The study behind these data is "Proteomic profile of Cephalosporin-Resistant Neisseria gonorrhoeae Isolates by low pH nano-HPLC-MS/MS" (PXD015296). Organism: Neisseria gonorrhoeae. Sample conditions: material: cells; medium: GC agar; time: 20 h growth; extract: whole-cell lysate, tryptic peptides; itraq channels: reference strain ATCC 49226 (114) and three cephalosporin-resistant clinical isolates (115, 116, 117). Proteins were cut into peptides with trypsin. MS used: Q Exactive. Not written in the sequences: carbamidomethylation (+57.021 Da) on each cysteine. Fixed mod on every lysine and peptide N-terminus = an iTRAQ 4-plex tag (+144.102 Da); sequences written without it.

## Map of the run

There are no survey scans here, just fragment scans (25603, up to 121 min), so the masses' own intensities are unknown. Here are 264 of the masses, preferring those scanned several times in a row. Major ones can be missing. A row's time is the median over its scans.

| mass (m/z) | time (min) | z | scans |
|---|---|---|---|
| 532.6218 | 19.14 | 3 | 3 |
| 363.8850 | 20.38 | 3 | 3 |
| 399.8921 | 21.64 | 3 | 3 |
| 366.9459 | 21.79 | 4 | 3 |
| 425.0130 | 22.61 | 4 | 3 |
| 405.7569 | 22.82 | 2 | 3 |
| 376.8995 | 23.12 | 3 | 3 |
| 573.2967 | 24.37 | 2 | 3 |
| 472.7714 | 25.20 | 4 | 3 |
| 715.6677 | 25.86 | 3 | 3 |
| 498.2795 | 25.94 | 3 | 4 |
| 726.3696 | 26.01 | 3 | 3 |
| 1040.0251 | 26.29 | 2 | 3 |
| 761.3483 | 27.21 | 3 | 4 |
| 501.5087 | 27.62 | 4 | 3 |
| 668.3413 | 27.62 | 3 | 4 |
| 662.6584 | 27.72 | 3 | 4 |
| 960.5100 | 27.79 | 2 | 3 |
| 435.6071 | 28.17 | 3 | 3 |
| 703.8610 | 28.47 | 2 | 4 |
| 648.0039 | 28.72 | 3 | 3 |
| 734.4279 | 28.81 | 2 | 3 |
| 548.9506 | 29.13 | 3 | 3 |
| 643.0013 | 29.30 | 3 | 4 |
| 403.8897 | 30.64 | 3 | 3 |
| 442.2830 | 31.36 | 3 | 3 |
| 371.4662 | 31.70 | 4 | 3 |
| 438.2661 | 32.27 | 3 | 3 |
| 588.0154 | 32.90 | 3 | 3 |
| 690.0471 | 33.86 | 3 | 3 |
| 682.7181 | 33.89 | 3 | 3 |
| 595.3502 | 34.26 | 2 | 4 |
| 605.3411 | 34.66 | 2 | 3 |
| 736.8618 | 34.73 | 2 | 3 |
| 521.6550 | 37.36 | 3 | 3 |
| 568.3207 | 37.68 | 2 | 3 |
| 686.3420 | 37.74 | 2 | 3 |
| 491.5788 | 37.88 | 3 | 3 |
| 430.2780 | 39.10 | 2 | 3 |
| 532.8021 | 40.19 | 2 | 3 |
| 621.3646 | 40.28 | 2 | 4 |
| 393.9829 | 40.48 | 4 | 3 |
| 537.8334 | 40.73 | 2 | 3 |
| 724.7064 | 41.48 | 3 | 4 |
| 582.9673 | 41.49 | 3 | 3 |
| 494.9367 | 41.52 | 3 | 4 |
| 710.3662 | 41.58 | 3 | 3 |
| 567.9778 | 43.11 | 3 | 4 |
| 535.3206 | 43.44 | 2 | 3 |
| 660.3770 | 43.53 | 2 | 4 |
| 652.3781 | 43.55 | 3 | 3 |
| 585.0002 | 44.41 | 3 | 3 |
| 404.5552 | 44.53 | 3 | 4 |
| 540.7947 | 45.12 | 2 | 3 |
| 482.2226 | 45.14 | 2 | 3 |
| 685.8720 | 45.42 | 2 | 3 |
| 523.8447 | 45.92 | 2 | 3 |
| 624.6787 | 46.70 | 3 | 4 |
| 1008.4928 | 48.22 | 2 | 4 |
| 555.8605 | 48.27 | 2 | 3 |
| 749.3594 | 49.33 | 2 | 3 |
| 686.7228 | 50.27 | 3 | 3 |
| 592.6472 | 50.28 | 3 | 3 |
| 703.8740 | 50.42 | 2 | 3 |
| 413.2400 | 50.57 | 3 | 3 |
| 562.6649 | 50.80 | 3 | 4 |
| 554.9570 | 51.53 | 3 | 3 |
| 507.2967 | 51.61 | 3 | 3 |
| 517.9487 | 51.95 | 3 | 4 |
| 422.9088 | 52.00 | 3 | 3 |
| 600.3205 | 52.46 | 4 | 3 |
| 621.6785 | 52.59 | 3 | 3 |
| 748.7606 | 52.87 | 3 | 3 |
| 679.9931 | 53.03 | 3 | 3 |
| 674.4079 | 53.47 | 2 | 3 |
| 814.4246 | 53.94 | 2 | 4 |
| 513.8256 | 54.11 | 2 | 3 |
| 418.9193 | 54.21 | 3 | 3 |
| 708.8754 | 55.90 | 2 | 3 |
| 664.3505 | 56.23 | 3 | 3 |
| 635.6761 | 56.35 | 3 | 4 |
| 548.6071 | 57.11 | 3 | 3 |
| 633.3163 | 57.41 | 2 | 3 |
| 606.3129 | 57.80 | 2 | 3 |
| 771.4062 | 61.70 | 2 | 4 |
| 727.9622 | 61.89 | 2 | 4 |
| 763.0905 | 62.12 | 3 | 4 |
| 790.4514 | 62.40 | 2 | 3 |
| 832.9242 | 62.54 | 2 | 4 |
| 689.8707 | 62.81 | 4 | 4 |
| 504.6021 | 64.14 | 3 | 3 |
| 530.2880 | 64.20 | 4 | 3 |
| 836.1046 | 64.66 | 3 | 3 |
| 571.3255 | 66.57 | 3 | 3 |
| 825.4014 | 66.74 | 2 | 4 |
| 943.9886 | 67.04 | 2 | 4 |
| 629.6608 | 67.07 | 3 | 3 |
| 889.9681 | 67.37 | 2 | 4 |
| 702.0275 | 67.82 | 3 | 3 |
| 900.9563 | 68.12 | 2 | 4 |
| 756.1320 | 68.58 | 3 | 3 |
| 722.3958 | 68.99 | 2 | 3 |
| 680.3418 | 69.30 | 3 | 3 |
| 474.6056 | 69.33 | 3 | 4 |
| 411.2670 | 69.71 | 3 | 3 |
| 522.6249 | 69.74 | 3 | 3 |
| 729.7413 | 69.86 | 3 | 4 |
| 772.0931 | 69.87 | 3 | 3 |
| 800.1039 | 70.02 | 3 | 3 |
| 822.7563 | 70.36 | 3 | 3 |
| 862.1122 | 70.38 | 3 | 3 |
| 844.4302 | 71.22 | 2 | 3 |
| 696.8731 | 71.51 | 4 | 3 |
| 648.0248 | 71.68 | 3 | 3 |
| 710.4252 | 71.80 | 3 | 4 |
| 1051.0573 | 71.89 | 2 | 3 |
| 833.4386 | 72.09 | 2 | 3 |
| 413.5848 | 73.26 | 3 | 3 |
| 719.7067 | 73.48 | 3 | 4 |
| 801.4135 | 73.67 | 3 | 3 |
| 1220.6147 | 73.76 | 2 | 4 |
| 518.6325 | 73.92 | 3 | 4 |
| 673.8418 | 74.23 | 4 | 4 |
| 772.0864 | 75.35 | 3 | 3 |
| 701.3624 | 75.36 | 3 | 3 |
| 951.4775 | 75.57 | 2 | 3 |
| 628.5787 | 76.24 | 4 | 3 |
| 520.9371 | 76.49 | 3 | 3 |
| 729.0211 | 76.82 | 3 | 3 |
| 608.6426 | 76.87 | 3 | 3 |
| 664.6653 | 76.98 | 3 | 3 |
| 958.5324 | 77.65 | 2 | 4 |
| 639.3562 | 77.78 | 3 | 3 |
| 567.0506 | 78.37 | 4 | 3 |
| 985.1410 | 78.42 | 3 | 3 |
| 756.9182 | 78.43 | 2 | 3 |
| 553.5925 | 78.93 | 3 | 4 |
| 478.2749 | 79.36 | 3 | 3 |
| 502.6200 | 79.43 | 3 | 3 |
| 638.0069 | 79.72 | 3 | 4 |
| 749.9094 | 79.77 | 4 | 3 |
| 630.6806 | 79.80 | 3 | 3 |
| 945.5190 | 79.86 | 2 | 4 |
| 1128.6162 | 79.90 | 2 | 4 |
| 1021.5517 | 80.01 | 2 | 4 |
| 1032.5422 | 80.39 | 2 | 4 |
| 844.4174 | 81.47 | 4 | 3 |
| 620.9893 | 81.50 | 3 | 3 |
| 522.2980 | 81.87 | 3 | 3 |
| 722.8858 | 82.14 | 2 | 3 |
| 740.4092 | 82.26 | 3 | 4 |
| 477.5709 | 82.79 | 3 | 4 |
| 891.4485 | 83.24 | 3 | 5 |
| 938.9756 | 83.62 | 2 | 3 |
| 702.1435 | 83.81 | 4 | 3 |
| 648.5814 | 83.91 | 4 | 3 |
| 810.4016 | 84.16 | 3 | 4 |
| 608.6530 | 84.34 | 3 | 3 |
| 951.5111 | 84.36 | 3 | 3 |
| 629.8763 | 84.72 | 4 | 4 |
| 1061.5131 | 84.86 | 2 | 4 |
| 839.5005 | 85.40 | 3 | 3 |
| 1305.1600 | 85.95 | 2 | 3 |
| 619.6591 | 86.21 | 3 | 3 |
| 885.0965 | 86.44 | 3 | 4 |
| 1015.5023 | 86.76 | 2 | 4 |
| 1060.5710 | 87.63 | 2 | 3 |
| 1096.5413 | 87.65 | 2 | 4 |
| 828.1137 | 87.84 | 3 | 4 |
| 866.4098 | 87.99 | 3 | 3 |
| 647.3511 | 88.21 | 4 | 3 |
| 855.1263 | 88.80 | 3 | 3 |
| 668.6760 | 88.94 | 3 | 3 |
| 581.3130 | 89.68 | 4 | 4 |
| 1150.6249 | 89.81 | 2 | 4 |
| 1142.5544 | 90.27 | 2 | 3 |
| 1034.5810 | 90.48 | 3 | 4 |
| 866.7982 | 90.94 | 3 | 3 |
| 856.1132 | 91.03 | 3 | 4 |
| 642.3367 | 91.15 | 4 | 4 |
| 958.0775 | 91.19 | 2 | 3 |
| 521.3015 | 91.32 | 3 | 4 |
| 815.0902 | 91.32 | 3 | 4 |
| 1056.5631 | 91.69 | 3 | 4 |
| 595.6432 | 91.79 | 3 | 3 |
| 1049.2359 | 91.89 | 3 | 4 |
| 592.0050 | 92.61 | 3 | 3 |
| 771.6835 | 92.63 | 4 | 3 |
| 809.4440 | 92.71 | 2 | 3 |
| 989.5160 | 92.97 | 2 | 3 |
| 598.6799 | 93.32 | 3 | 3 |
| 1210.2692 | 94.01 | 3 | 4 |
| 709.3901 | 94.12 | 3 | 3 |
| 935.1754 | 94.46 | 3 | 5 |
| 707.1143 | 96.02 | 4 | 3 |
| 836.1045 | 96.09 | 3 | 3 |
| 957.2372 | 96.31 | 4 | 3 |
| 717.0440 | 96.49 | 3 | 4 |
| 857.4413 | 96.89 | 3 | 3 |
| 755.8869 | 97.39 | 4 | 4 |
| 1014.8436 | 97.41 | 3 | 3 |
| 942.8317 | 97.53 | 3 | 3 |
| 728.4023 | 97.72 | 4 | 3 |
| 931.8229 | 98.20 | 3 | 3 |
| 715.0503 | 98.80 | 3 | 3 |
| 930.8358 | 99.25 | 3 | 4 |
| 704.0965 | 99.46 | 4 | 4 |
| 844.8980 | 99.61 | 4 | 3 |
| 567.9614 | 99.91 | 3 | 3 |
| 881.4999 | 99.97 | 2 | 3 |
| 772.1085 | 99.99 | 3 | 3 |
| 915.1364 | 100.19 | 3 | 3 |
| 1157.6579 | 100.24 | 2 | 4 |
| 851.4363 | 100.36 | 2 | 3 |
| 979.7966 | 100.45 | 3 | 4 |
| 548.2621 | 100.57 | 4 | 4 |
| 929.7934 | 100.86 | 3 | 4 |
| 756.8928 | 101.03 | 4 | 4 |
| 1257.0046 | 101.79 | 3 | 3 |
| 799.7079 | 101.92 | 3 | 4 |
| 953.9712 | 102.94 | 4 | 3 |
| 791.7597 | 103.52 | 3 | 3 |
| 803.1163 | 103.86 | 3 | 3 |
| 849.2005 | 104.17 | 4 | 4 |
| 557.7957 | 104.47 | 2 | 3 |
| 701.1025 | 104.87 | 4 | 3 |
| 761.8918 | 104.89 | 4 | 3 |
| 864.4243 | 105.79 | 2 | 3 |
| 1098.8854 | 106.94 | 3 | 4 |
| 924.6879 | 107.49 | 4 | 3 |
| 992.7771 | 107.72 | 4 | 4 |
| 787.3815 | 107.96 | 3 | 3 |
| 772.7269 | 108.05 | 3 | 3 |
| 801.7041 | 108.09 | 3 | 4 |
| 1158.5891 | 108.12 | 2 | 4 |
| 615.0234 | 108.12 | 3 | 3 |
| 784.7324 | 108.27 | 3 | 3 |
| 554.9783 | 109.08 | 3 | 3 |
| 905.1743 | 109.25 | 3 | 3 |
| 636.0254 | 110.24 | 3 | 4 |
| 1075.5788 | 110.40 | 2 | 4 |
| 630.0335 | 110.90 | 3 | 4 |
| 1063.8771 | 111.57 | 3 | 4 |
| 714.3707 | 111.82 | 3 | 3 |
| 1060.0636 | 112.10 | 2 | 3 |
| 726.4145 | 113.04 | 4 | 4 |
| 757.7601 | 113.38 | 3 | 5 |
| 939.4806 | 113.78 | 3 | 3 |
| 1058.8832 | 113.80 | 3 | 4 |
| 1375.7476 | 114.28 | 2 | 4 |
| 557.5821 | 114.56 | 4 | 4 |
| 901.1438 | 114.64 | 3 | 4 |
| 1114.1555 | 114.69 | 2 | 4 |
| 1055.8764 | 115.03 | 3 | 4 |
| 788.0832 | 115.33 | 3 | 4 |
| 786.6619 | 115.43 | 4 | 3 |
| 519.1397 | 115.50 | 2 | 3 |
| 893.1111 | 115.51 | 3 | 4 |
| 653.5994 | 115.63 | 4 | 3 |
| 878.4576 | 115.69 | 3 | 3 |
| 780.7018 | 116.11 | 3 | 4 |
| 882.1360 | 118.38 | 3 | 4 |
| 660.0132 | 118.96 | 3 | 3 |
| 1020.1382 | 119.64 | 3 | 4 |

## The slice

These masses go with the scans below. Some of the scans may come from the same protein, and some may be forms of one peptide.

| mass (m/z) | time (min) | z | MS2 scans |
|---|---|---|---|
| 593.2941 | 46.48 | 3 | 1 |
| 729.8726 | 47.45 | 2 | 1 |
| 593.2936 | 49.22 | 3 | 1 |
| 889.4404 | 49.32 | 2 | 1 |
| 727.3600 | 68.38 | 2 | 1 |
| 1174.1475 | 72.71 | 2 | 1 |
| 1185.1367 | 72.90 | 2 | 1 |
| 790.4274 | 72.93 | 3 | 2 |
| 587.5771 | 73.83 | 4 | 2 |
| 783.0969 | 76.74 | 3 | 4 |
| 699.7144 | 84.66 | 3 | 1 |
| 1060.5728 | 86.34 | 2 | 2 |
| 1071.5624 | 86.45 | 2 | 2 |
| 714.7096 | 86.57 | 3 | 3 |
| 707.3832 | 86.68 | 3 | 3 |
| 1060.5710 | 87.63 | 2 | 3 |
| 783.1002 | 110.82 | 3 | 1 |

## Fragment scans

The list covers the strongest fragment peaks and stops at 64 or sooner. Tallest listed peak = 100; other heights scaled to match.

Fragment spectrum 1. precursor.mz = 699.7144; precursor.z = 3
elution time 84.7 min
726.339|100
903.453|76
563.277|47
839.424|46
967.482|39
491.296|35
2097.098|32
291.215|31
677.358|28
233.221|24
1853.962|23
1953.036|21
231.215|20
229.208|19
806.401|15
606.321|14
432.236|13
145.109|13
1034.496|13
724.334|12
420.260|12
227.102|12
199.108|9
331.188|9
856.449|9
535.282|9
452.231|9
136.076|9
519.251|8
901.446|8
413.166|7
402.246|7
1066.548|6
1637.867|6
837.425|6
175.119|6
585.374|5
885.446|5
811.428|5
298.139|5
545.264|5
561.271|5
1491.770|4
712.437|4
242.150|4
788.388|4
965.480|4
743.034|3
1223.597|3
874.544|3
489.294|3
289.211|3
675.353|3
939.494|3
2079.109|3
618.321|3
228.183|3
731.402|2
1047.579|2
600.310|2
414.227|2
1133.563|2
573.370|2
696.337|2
Marked peaks: y18 at 1853.96, cleaved tag at 145.11, b15 at 1637.87, y1 at 175.12, b11 at 1223.60, y8 at 874.54, y13-NH3++ at 675.35, b5 at 618.32, b6 at 731.40, b5-H2O at 600.31, y5 at 573.37
Ranking:
* VSEGTLLNAGDTTVLATIR plus a sodium ion in place of a proton (+21.982 Da), site not determined, 0.40
* something unlisted, 0.60

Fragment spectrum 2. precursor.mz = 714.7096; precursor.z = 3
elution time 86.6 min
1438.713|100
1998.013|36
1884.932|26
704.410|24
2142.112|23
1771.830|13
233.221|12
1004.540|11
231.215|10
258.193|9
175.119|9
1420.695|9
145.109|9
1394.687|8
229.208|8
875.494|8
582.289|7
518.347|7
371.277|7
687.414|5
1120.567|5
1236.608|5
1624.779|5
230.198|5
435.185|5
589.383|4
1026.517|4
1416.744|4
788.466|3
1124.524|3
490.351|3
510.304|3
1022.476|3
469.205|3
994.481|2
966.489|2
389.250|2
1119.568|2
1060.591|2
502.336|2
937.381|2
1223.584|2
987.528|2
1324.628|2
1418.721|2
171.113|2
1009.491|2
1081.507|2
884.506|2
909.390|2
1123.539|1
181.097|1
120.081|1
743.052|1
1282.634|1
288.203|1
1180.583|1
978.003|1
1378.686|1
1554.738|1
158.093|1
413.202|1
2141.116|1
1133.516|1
Marked peaks: y13 at 1438.71, y17 at 1884.93, b5 at 704.41, p at 2142.11, y9 at 1004.54, b1 at 258.19, y1 at 175.12, y13-H2O at 1420.70, cleaved tag at 145.11, y8 at 875.49, b3 at 518.35, b2 at 371.28, y6 at 687.41, b9-H2O at 1120.57, y15 at 1624.78, a1 at 230.20, internal PTVD[Cation:Na] at 435.19, b4 at 589.38, y7 at 788.47, y10-NH3 at 1124.52, a3 at 490.35, y3 at 389.25, y4 at 502.34, y11-NH3 at 1223.58, y12-NH3 at 1324.63, b7-H2O at 884.51, y10-H2O at 1123.54, imm(F) at 120.08, y2 at 288.20, y1-NH3 at 158.09, internal DPTV at 413.20
Ranking:
* LLFADPTVDESTGQITLR with a sodium ion in place of a proton (+21.982 Da); the site is not settled, 0.90

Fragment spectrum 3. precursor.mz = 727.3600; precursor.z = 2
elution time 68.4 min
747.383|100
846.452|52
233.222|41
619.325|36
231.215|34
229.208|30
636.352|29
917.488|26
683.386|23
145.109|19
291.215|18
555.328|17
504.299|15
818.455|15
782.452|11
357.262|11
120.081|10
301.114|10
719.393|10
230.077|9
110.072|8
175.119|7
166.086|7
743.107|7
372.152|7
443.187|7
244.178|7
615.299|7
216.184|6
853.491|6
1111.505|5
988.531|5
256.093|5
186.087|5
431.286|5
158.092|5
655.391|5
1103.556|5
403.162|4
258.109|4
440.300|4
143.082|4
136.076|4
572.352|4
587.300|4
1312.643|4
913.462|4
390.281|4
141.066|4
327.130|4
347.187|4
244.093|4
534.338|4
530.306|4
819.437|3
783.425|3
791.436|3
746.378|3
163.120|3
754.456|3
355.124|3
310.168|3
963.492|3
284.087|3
Marked peaks: b5 at 747.38, b6 at 846.45, b4 at 619.33, b7 at 917.49, b5-CH4SO at 683.39, cleaved tag at 145.11, b4-CH4SO at 555.33, b3 at 504.30, a6 at 818.46, b6-CH4SO at 782.45, b2 at 357.26, imm(F) at 120.08, internal ADN at 301.11, a5 at 719.39, y1 at 166.09, internal AADN at 372.15, b1 at 244.18, a1 at 216.18, b7-CH4SO at 853.49, b8 at 988.53, b9 at 1103.56, internal AAD at 258.11, b3-CH4SO at 440.30
Ranking:
* VLM[Oxidation]DQVAADNAF, 0.99

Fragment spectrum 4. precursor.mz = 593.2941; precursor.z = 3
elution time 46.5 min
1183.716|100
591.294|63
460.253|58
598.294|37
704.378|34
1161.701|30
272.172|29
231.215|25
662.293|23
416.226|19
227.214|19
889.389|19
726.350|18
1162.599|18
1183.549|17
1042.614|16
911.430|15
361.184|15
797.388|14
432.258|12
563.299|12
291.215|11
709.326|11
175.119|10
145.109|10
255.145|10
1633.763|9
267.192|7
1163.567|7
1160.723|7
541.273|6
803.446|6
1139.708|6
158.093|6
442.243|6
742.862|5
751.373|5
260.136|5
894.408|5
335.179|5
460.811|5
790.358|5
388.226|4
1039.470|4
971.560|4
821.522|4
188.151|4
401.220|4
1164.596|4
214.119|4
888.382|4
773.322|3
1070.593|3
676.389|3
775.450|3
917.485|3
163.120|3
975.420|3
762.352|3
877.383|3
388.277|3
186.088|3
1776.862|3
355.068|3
Marked peaks: b4 at 591.29, b3 at 460.25, y6-CH4SO at 598.29, b5 at 704.38, y2 at 272.17, y6 at 662.29, y7-CH4SO at 726.35, y9-CH4SO at 911.43, b2 at 361.18, y8-CH4SO at 797.39, a3 at 432.26, a4 at 563.30, y1 at 175.12, cleaved tag at 145.11, y2-NH3 at 255.15, y5-CH4SO at 541.27, b6 at 803.45, y1-NH3 at 158.09, b3-H2O at 442.24, b1 at 260.14, y7 at 790.36, y7-NH3 at 773.32, a6 at 775.45, b7 at 917.49
Ranking:
* DTVMIVNAQGGM[Oxidation]EPR, 0.99

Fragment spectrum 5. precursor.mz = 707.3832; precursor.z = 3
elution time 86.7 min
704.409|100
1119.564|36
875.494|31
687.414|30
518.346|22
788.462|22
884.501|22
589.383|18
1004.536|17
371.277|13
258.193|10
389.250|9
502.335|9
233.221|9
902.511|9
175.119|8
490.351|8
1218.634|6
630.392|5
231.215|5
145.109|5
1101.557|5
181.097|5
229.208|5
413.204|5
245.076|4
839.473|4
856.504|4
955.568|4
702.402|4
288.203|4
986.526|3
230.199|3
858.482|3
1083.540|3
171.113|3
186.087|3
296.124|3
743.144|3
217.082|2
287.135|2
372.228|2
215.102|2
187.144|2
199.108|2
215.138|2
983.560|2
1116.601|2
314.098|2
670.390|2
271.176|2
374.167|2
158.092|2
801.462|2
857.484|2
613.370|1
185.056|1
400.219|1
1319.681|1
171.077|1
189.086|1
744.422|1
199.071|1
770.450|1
Compared with scan 2, this peptide measures about 21.98 Da lighter. The peaks in common include scan 2's y1, y2, y3, y4, y6, y7, y8 and y9.
Marked peaks: b5 at 704.41, y10 at 1119.56, y8 at 875.49, y6 at 687.41, b3 at 518.35, y7 at 788.46, b7-H2O at 884.50, b4 at 589.38, y9 at 1004.54, b2 at 371.28, b1 at 258.19, y3 at 389.25, y4 at 502.34, b7 at 902.51, y1 at 175.12, a3 at 490.35, y11 at 1218.63, y5 at 630.39, cleaved tag at 145.11, y10-H2O at 1101.56, internal PT-H2O at 181.10, internal DPTV at 413.20, internal DE at 245.08, y2 at 288.20, y9-H2O at 986.53, a1 at 230.20, internal PT-CO at 171.11, internal GQ at 186.09, internal ES at 217.08, internal TGQ at 287.14, y3-NH3 at 372.23, internal VD at 215.10, internal IT-CO at 187.14, internal PT at 199.11, internal IT at 215.14, b8-H2O at 983.56, b9 at 1116.60, y6-NH3 at 670.39, y2-NH3 at 271.18, internal STGQ at 374.17, y1-NH3 at 158.09, b6 at 801.46, y8-H2O at 857.48, y5-NH3 at 613.37, internal TGQI at 400.22, y12 at 1319.68, internal ST-H2O at 171.08, internal ST at 189.09, internal ES-H2O at 199.07, y7-H2O at 770.45
Ranking:
* LLFADPTVDESTGQITLR, 0.99

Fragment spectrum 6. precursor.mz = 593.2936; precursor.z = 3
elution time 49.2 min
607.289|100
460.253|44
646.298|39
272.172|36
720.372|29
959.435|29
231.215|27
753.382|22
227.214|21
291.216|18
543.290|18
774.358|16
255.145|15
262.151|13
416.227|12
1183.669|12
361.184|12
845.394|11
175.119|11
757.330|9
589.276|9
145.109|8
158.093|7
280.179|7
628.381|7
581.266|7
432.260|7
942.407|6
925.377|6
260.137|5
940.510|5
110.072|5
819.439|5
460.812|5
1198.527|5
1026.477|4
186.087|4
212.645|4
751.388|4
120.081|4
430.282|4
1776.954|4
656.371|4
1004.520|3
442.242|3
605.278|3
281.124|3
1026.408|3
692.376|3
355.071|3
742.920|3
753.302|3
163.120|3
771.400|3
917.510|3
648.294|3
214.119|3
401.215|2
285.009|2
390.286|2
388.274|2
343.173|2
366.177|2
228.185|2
The same precursor as scan 4, but 3 min later. A modification may sit on another residue here, which would move the fragments between the two sites. Recurring here: scan 4's b1, b2, b3, y1 and y2.
Marked peaks: b4 at 607.29, b3 at 460.25, y6 at 646.30, y2 at 272.17, b5 at 720.37, y9 at 959.44, b4-CH4SO at 543.29, y7 at 774.36, y2-NH3 at 255.15, b2 at 361.18, y8 at 845.39, y1 at 175.12, y7-NH3 at 757.33, y5 at 589.28, cleaved tag at 145.11, y1-NH3 at 158.09, a3 at 432.26, y9-NH3 at 942.41, b1 at 260.14, b6 at 819.44, internal NA at 186.09, b5-CH4SO at 656.37, b8 at 1004.52, b3-H2O at 442.24, a5 at 692.38, internal VN at 214.12, y3 at 401.22, b2-H2O at 343.17
Ranking:
* DTVM[Oxidation]IVNAQGGMEPR, 0.99

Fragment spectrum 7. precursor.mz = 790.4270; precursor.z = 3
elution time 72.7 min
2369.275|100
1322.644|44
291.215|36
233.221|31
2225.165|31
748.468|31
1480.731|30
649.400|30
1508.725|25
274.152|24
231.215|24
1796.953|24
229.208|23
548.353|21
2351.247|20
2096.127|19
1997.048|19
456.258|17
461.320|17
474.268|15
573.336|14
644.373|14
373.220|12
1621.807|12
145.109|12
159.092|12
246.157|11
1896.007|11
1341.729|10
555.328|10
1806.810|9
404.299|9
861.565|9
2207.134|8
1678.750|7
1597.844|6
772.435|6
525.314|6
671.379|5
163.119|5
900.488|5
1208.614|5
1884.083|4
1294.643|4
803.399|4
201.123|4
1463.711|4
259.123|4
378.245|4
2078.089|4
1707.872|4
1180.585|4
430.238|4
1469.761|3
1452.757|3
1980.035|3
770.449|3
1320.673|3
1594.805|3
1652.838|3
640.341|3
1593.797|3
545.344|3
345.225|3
Marked peaks: -
Ranking: none found

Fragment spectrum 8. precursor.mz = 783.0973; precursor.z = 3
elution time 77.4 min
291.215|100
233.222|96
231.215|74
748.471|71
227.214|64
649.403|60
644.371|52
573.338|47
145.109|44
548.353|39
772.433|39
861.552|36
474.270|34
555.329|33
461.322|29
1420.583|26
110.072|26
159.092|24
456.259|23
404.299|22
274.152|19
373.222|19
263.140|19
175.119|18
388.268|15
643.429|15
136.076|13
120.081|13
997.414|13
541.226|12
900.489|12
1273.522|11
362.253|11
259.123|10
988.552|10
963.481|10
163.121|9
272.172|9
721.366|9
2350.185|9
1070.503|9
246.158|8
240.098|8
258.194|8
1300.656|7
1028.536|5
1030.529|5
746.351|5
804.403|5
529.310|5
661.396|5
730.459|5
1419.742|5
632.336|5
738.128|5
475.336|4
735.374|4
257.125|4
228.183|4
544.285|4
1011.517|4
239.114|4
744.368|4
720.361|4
Marked peaks: y1 at 291.22, y6 at 748.47, y5 at 649.40, b5 at 644.37, b4 at 573.34, cleaved tag at 145.11, y4 at 548.35, b6 at 772.43, y7 at 861.55, b3 at 474.27, b4-H2O at 555.33, y3 at 461.32, imm(W) at 159.09, b3-H2O at 456.26, y2 at 404.30, b1 at 274.15, b2 at 373.22, b7 at 900.49, a1 at 246.16, b11 at 1300.66, b8 at 1028.54, y6-H2O at 730.46, internal QQ at 257.13, b8-NH3 at 1011.52
Ranking:
* EVTVAQQQGTNWIVTSGLK, 0.99

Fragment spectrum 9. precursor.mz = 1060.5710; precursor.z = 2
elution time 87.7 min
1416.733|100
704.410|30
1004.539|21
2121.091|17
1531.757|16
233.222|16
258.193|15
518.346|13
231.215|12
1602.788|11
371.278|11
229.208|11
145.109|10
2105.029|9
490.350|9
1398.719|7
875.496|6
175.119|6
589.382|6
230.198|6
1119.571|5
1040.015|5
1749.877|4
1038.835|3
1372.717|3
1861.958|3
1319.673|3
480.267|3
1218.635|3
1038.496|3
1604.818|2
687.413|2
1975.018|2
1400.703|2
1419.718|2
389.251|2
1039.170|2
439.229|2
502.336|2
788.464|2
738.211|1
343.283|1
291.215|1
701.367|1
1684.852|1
Same neutral mass as scan 5, at another charge. Shared peaks include that scan's y4, y6, y7, y8, y9, y10, y11 and y12.
Marked peaks: y13 at 1416.73, b5 at 704.41, y9 at 1004.54, y14 at 1531.76, b1 at 258.19, b3 at 518.35, y15 at 1602.79, b2 at 371.28, cleaved tag at 145.11, a3 at 490.35, y13-H2O at 1398.72, y8 at 875.50, y1 at 175.12, b4 at 589.38, a1 at 230.20, y10 at 1119.57, y16 at 1749.88, y12 at 1319.67, y11 at 1218.64, y6 at 687.41, y3 at 389.25, y4 at 502.34, y7 at 788.46, a2 at 343.28
Ranking:
* LLFADPTVDESTGQITLR, 0.99

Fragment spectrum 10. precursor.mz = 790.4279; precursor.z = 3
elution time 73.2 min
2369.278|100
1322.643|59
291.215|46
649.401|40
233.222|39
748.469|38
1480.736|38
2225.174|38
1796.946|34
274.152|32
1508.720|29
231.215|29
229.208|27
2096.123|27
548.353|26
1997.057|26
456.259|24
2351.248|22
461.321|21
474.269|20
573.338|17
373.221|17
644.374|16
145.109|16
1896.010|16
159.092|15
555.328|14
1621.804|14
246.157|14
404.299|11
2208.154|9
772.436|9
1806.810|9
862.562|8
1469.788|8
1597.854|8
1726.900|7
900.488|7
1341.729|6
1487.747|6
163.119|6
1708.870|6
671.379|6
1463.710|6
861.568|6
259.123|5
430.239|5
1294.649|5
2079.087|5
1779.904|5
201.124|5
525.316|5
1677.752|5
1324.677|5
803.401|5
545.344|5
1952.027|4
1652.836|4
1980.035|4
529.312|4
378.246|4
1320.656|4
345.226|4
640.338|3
Marked peaks: -
Ranking: unknown

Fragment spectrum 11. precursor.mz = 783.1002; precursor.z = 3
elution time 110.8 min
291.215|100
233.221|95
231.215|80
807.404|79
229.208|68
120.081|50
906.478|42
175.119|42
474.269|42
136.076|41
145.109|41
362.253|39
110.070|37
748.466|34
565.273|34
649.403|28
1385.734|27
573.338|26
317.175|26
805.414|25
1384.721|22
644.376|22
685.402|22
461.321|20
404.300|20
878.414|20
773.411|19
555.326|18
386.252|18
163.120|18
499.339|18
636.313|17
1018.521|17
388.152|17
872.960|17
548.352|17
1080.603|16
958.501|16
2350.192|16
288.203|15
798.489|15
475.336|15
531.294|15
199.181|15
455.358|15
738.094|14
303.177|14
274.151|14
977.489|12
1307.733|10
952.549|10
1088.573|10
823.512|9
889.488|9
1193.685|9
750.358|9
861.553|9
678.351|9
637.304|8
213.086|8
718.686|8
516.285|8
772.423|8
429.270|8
The same precursor as scan 8, but 33 min later. The peaks in common include scan 8's b6, y1, y2, y3, y4, y5, y6 and y7.
Marked peaks: y1 at 291.22, b3 at 474.27, cleaved tag at 145.11, y6 at 748.47, y5 at 649.40, b4 at 573.34, b5 at 644.38, y3 at 461.32, y2 at 404.30, b4-H2O at 555.33, y4 at 548.35, b1 at 274.15, y7 at 861.55, b6 at 772.42
Ranking:
* EVTVAQQQGTNWIVTSGLK, 0.99

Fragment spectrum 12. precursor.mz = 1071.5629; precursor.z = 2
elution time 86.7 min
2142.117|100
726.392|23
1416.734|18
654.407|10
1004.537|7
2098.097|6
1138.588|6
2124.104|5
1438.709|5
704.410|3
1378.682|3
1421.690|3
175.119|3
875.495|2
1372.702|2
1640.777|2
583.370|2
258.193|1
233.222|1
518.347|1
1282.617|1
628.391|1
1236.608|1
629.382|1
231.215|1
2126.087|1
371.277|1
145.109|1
Marked peaks: p at 2142.12, b5 at 726.39, y13 at 1416.73, y9 at 1004.54, b9 at 1138.59, y1 at 175.12, y8 at 875.50, b14 at 1640.78, b1 at 258.19, b3 at 518.35, b2 at 371.28, cleaved tag at 145.11
Ranking:
* LLFADPTVDESTGQITLR with a sodium ion in place of a proton (+21.982 Da) (unlocalised), 0.40
* something unlisted, 0.60

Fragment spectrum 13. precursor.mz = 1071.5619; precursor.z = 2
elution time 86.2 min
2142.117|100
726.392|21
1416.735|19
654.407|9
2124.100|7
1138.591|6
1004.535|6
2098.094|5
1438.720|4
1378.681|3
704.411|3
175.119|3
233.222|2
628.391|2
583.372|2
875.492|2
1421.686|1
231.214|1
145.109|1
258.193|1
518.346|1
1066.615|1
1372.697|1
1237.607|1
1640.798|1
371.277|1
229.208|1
Marked peaks: p at 2142.12, b5 at 726.39, y13 at 1416.74, b9 at 1138.59, y9 at 1004.54, y1 at 175.12, y8 at 875.49, cleaved tag at 145.11, b1 at 258.19, b3 at 518.35, b14 at 1640.80, b2 at 371.28
Ranking:
* LLFADPTVDESTGQITLR + a sodium ion in place of a proton (+21.982 Da) (site open), 0.40
* something unlisted, 0.60

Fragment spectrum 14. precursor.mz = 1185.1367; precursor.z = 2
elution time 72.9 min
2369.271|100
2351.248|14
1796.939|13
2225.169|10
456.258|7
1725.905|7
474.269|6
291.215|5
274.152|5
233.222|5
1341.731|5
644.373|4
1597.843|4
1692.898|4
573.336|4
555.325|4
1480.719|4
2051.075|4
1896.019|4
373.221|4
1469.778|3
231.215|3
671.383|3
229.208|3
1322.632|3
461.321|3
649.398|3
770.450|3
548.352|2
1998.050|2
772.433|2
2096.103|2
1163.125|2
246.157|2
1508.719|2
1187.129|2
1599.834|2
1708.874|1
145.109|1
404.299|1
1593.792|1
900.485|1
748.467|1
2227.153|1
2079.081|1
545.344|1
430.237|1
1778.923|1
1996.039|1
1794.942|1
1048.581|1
Marked peaks: -
Ranking: not identified

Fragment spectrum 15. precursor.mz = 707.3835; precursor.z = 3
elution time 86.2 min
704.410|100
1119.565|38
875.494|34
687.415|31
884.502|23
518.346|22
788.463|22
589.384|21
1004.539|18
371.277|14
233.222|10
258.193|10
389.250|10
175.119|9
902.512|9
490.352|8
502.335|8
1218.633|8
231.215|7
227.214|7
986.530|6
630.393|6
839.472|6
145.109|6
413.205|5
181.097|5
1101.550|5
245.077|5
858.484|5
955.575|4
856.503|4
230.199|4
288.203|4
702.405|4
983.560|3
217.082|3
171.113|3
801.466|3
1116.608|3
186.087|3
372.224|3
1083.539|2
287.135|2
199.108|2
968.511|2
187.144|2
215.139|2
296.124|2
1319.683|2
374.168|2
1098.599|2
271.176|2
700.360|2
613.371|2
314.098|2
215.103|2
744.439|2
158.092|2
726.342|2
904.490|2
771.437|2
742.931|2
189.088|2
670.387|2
The same precursor as scan 5. The peaks in common include scan 5's y5, y6, y7, y8, y9, y10, y11 and y12.
Marked peaks: b5 at 704.41, y10 at 1119.57, y8 at 875.49, y6 at 687.42, b7-H2O at 884.50, b3 at 518.35, y7 at 788.46, b4 at 589.38, y9 at 1004.54, b2 at 371.28, b1 at 258.19, y3 at 389.25, y1 at 175.12, b7 at 902.51, a3 at 490.35, y4 at 502.34, y11 at 1218.63, y9-H2O at 986.53, y5 at 630.39, cleaved tag at 145.11, internal DPTV at 413.21, internal PT-H2O at 181.10, y10-H2O at 1101.55, internal DE at 245.08, a1 at 230.20, y2 at 288.20, b8-H2O at 983.56, internal ES at 217.08, internal PT-CO at 171.11, b6 at 801.47, b9 at 1116.61, internal GQ at 186.09, y3-NH3 at 372.22, internal TGQ at 287.14, internal PT at 199.11, internal IT-CO at 187.14, internal IT at 215.14, y12 at 1319.68, internal STGQ at 374.17, b9-H2O at 1098.60, y2-NH3 at 271.18, y13-NH3++ at 700.36, y5-NH3 at 613.37, internal VD at 215.10, y1-NH3 at 158.09, y7-NH3 at 771.44, internal ST at 189.09, y6-NH3 at 670.39
Ranking:
* LLFADPTVDESTGQITLR, 0.99

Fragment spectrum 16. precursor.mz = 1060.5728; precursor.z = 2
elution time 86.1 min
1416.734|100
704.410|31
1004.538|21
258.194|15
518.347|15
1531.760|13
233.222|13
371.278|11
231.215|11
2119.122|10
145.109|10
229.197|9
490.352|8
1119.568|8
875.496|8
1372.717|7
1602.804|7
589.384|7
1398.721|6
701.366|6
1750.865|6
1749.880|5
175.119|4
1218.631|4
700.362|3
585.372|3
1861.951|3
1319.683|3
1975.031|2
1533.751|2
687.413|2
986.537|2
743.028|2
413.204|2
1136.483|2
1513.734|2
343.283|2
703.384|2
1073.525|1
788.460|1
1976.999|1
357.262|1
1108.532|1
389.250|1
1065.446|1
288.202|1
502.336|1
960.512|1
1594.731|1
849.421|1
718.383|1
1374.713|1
The same neutral mass as scan 15, at another charge and at about the same time. Recurring here: that scan's y4, y6, y7, y8, y9, y10, y11 and y12.
Marked peaks: y13 at 1416.73, b5 at 704.41, y9 at 1004.54, b1 at 258.19, b3 at 518.35, y14 at 1531.76, b2 at 371.28, cleaved tag at 145.11, a3 at 490.35, y10 at 1119.57, y8 at 875.50, y15 at 1602.80, b4 at 589.38, y13-H2O at 1398.72, y16 at 1749.88, y1 at 175.12, y11 at 1218.63, y13-NH3++ at 700.36, y12 at 1319.68, y6 at 687.41, internal DPTV at 413.20, a2 at 343.28, y7 at 788.46, y3 at 389.25, y2 at 288.20, y4 at 502.34
Ranking:
* LLFADPTVDESTGQITLR, 0.99

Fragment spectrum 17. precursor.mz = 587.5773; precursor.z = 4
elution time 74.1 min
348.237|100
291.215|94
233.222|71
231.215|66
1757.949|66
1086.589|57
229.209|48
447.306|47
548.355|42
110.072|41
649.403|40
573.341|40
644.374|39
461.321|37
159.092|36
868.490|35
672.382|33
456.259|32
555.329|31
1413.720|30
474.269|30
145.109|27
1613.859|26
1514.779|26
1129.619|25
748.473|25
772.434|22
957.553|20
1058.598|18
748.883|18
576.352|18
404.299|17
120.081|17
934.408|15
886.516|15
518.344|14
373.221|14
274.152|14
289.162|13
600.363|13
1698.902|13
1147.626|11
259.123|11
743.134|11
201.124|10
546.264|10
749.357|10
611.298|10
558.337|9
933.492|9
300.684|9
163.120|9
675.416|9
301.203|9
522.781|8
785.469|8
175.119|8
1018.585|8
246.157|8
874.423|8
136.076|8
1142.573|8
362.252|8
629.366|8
The same neutral mass as scan 11, at another charge, but 37 min earlier. The peaks in common include that scan's b5, b6, y1, y2, y3, y4, y5 and y6.
Marked peaks: y1 at 291.22, y15-NH3 at 1757.95, y4 at 548.36, y5 at 649.40, b4 at 573.34, b5 at 644.37, y3 at 461.32, imm(W) at 159.09, b3-H2O at 456.26, b4-H2O at 555.33, b3 at 474.27, cleaved tag at 145.11, y6 at 748.47, b6 at 772.43, y2 at 404.30, b2 at 373.22, b1 at 274.15, b14 at 1698.90, a1 at 246.16
Ranking:
* EVTVAQQQGTNWIVTSGLK, 0.99

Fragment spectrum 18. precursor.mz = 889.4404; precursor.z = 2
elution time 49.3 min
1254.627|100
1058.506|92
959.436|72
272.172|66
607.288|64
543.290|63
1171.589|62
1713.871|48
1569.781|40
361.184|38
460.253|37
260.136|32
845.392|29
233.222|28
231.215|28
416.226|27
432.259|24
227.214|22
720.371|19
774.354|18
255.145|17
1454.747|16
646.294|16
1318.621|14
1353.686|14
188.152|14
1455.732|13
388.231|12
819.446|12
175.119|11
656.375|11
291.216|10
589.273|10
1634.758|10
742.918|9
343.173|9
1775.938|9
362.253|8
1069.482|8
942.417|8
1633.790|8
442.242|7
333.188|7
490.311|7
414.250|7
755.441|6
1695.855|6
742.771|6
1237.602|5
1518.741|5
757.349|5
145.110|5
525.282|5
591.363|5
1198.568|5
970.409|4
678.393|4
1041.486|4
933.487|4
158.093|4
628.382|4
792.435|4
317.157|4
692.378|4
The same neutral mass as scan 4, at another charge, but 3 min later. A modification may sit on another residue here, which would move the fragments between the two sites. Recurring here: scan 4's b1, b2, b3, y1 and y2.
Marked peaks: y12-CH4SO at 1254.63, y10 at 1058.51, y9 at 959.44, y2 at 272.17, b4 at 607.29, b4-CH4SO at 543.29, y11 at 1171.59, b2 at 361.18, b3 at 460.25, b1 at 260.14, y8 at 845.39, a3 at 432.26, b5 at 720.37, y7 at 774.35, y2-NH3 at 255.15, y14-CH4SO at 1454.75, y6 at 646.29, y12 at 1318.62, y13-CH4SO at 1353.69, b6 at 819.45, y1 at 175.12, b5-CH4SO at 656.38, y5 at 589.27, b2-H2O at 343.17, y9-NH3 at 942.42, b3-H2O at 442.24, a2 at 333.19, b6-CH4SO at 755.44, y14 at 1518.74, cleaved tag at 145.11, y10-NH3 at 1041.49, b7 at 933.49, y1-NH3 at 158.09, a5 at 692.38
Ranking:
* DTVM[Oxidation]IVNAQGGMEPR, 0.99

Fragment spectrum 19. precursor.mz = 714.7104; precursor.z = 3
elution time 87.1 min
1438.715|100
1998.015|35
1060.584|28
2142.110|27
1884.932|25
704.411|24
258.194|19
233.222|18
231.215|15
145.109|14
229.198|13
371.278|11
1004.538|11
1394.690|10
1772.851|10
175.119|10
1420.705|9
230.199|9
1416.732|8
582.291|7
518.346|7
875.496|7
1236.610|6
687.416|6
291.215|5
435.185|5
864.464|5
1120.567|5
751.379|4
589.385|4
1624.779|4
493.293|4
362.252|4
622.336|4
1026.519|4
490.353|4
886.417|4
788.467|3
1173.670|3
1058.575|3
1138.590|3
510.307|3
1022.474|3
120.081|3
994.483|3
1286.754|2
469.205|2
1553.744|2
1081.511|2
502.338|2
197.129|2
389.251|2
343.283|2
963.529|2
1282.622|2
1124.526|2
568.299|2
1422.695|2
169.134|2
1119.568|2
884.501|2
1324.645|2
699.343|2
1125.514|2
Same precursor as scan 2. Recurring here: that scan's y4, y6, y7, y8, y9, y13, y15 and y17.
Marked peaks: y13 at 1438.72, p at 2142.11, y17 at 1884.93, b5 at 704.41, b1 at 258.19, cleaved tag at 145.11, b2 at 371.28, y9 at 1004.54, y1 at 175.12, y13-H2O at 1420.71, a1 at 230.20, b3 at 518.35, y8 at 875.50, y6 at 687.42, internal PTVD[Cation:Na] at 435.19, b4 at 589.39, y15 at 1624.78, a3 at 490.35, y7 at 788.47, b9 at 1138.59, imm(F) at 120.08, y14 at 1553.74, y4 at 502.34, y3 at 389.25, a2 at 343.28, y10-NH3 at 1124.53, b7-H2O at 884.50, y12-NH3 at 1324.65
Ranking:
* LLFADPTVDESTGQITLR, carrying a sodium ion in place of a proton (+21.982 Da) at an undetermined site, 0.90

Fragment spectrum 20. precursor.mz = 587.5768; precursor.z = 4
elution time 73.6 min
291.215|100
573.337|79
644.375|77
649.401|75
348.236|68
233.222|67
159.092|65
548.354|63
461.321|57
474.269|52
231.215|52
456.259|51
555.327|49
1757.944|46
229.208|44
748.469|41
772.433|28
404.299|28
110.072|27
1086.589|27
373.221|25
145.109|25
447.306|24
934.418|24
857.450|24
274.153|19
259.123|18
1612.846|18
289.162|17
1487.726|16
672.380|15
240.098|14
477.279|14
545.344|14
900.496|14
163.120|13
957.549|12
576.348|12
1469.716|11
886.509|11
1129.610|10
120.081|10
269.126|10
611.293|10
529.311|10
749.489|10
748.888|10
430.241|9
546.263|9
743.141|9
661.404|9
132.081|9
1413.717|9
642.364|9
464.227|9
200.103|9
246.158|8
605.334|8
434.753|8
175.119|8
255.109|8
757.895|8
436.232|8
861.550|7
The same neutral mass as scan 11, at another charge, but 37 min earlier. Shared peaks include scan 11's b6, y1, y2, y3, y4, y5, y6 and y7.
Marked peaks: y1 at 291.22, b4 at 573.34, b5 at 644.38, y5 at 649.40, imm(W) at 159.09, y4 at 548.35, y3 at 461.32, b3 at 474.27, b3-H2O at 456.26, b4-H2O at 555.33, y15-NH3 at 1757.94, y6 at 748.47, b6 at 772.43, y2 at 404.30, b2 at 373.22, cleaved tag at 145.11, b1 at 274.15, a4 at 545.34, b7 at 900.50, b12-NH3 at 1469.72, internal AQ at 200.10, a1 at 246.16, y7 at 861.55
Ranking:
* EVTVAQQQGTNWIVTSGLK, 0.99

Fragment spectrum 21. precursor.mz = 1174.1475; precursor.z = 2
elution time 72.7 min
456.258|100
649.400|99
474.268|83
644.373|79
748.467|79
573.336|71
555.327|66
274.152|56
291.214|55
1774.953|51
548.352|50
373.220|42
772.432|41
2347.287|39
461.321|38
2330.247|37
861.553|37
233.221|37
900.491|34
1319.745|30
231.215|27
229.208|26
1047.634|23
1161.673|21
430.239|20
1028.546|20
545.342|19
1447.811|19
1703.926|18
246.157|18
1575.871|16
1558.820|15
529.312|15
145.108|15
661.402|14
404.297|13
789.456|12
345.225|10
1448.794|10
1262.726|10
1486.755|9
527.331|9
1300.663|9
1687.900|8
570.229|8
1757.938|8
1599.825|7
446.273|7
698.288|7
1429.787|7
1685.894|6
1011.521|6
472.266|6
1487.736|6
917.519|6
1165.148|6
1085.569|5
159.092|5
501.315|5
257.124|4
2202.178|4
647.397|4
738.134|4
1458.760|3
The same neutral mass as scan 17, in a different charge state. Shared peaks include scan 17's b5, b6, y1, y2, y3, y4, y5 and y6.
Marked peaks: b3-H2O at 456.26, y5 at 649.40, b3 at 474.27, b5 at 644.37, y6 at 748.47, b4 at 573.34, b4-H2O at 555.33, b1 at 274.15, y1 at 291.21, y15 at 1774.95, y4 at 548.35, b2 at 373.22, b6 at 772.43, p at 2347.29, y3 at 461.32, y7 at 861.55, b7 at 900.49, y11 at 1319.75, y8 at 1047.63, y9 at 1161.67, b8 at 1028.55, a4 at 545.34, y12 at 1447.81, y14 at 1703.93, a1 at 246.16, y13 at 1575.87, y13-NH3 at 1558.82, cleaved tag at 145.11, y2 at 404.30, a2 at 345.23, y10 at 1262.73, b11 at 1300.66, y15-NH3 at 1757.94, b13 at 1599.83, a3 at 446.27, y12-H2O at 1429.79, y14-H2O at 1685.89, b8-NH3 at 1011.52, p-H2O++ at 1165.15, b9 at 1085.57, imm(W) at 159.09, internal QQ at 257.12
Ranking:
* EVTVAQQQGTNWIVTSGLK, 0.99

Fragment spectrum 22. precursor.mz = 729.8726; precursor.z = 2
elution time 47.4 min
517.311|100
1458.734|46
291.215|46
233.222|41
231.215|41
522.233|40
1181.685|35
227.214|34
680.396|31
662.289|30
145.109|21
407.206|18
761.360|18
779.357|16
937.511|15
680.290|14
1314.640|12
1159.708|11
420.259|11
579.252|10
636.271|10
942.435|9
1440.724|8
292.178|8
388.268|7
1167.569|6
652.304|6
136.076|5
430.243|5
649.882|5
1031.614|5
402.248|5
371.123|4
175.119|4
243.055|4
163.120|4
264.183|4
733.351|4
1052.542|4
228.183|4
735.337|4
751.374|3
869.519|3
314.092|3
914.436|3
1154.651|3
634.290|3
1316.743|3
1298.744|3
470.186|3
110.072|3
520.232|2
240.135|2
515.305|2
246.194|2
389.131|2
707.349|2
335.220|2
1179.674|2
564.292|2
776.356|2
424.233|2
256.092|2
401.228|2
Marked peaks: y3 at 517.31, p at 1458.73, y1 at 291.22, b3 at 522.23, b5-H2O at 662.29, cleaved tag at 145.11, b2 at 407.21, b6-H2O at 761.36, y7 at 937.51, y2 at 420.26, b4 at 579.25, b7 at 942.44, b1 at 292.18, y9 at 1167.57, imm(Y) at 136.08, y2-H2O at 402.25, a1 at 264.18, y8 at 1052.54, a7 at 914.44, internal DDGT at 389.13
Ranking:
* FDDGTVYPEK, 0.99

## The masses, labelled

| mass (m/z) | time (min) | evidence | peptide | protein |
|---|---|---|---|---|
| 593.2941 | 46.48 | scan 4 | DTVMIVNAQGGM[Oxidation]EPR | mtrC |
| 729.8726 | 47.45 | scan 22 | FDDGTVYPEK | mtrC |
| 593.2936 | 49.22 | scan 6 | DTVM[Oxidation]IVNAQGGMEPR | mtrC |
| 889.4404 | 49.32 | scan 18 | DTVM[Oxidation]IVNAQGGMEPR | mtrC |
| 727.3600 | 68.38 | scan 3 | VLM[Oxidation]DQVAADNAF | mtrC |
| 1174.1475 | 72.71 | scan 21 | EVTVAQQQGTNWIVTSGLK | mtrC |
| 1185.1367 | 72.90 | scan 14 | no label | - |
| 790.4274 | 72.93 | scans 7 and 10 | no label | - |
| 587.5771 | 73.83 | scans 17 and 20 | EVTVAQQQGTNWIVTSGLK | mtrC |
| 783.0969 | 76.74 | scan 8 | EVTVAQQQGTNWIVTSGLK | mtrC |
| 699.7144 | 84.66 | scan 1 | VSEGTLLNAGDTTVLATIR with a sodium ion in place of a proton (+21.982 Da) (unlocalised) (only a guess) | mtrC, if the peptide is right |
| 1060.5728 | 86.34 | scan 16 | LLFADPTVDESTGQITLR | mtrC |
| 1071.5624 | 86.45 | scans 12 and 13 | LLFADPTVDESTGQITLR with a sodium ion in place of a proton (+21.982 Da); the site is not settled (only a guess) | mtrC, if the peptide is right |
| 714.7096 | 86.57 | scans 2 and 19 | LLFADPTVDESTGQITLR with a sodium ion in place of a proton (+21.982 Da); the site is not settled | mtrC |
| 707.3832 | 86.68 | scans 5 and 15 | LLFADPTVDESTGQITLR | mtrC |
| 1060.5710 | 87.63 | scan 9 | LLFADPTVDESTGQITLR | mtrC |
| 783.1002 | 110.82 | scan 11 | EVTVAQQQGTNWIVTSGLK | mtrC |

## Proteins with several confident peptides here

- Scans 2, 3, 4, 5, 6, 8, 9, 11, 15, 16, 17, 18, 19, 20, 21 and 22: 5 peptides of Membrane fusion protein MtrC (mtrC, P43505). These scans cover residues 255-264, 267-284, 302-313 and 326-359 of its 412 residues. Scans 1, 12 and 13 may belong here too.